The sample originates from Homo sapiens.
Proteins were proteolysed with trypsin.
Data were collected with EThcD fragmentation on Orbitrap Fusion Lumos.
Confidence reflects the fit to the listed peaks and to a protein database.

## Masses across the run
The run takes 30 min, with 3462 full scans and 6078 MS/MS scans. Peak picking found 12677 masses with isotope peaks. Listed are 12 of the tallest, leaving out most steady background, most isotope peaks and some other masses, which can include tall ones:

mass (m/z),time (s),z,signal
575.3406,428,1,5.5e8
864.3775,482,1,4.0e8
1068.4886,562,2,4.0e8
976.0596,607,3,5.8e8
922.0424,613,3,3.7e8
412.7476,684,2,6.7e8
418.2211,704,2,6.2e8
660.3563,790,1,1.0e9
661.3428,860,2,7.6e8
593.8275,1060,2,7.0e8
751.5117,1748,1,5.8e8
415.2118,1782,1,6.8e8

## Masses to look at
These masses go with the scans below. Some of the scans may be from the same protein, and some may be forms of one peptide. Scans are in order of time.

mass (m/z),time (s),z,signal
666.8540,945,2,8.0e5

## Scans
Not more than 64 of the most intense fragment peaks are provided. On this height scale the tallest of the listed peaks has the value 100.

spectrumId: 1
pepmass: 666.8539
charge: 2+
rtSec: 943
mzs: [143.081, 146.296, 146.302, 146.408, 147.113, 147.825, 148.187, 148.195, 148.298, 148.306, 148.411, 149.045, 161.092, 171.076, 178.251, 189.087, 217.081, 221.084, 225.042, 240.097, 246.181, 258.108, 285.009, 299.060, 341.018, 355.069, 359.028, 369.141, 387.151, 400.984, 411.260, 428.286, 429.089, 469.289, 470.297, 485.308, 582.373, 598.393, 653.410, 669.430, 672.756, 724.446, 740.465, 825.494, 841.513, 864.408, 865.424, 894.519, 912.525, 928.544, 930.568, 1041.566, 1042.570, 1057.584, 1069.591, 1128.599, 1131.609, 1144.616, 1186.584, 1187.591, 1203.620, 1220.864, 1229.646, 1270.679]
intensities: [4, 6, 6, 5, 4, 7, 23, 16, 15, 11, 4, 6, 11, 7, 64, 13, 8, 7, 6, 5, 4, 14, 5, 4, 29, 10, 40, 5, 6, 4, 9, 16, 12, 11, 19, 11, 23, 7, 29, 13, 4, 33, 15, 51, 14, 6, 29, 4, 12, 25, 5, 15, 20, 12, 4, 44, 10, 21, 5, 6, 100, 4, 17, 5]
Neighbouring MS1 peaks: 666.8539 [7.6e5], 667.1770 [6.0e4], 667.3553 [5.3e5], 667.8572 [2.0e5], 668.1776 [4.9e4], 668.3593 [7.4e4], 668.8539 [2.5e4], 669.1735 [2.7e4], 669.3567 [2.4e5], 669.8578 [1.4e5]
Identified fragments:
* 147.113 = y1
* 189.087 = a2
* 217.081 = b2
* 387.151 = b4-H2O
* 485.308 = y4-H2O
* 825.494 = z7
* 841.513 = y7
* 912.525 = z8
* 928.544 = y8
* 1186.584 = b11
* 1187.591 = b11 iso1
* 1203.620 = c11
* 1229.646 = z11
Interpretation: SETSSLPQKDLK (90%)

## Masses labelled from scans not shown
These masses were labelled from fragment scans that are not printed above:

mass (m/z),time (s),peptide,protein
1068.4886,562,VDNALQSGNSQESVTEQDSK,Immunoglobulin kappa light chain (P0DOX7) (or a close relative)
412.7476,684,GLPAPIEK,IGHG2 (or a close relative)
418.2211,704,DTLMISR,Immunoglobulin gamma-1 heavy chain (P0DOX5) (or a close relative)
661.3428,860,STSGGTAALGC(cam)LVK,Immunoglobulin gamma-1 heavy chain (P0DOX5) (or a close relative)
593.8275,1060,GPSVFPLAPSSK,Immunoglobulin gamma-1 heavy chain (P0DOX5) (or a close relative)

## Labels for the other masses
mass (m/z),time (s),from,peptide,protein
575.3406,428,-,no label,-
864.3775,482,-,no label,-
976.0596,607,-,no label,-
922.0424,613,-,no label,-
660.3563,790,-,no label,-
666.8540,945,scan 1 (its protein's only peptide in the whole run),SETSSLPQKDLK,CFAP36 (rests on one peptide)
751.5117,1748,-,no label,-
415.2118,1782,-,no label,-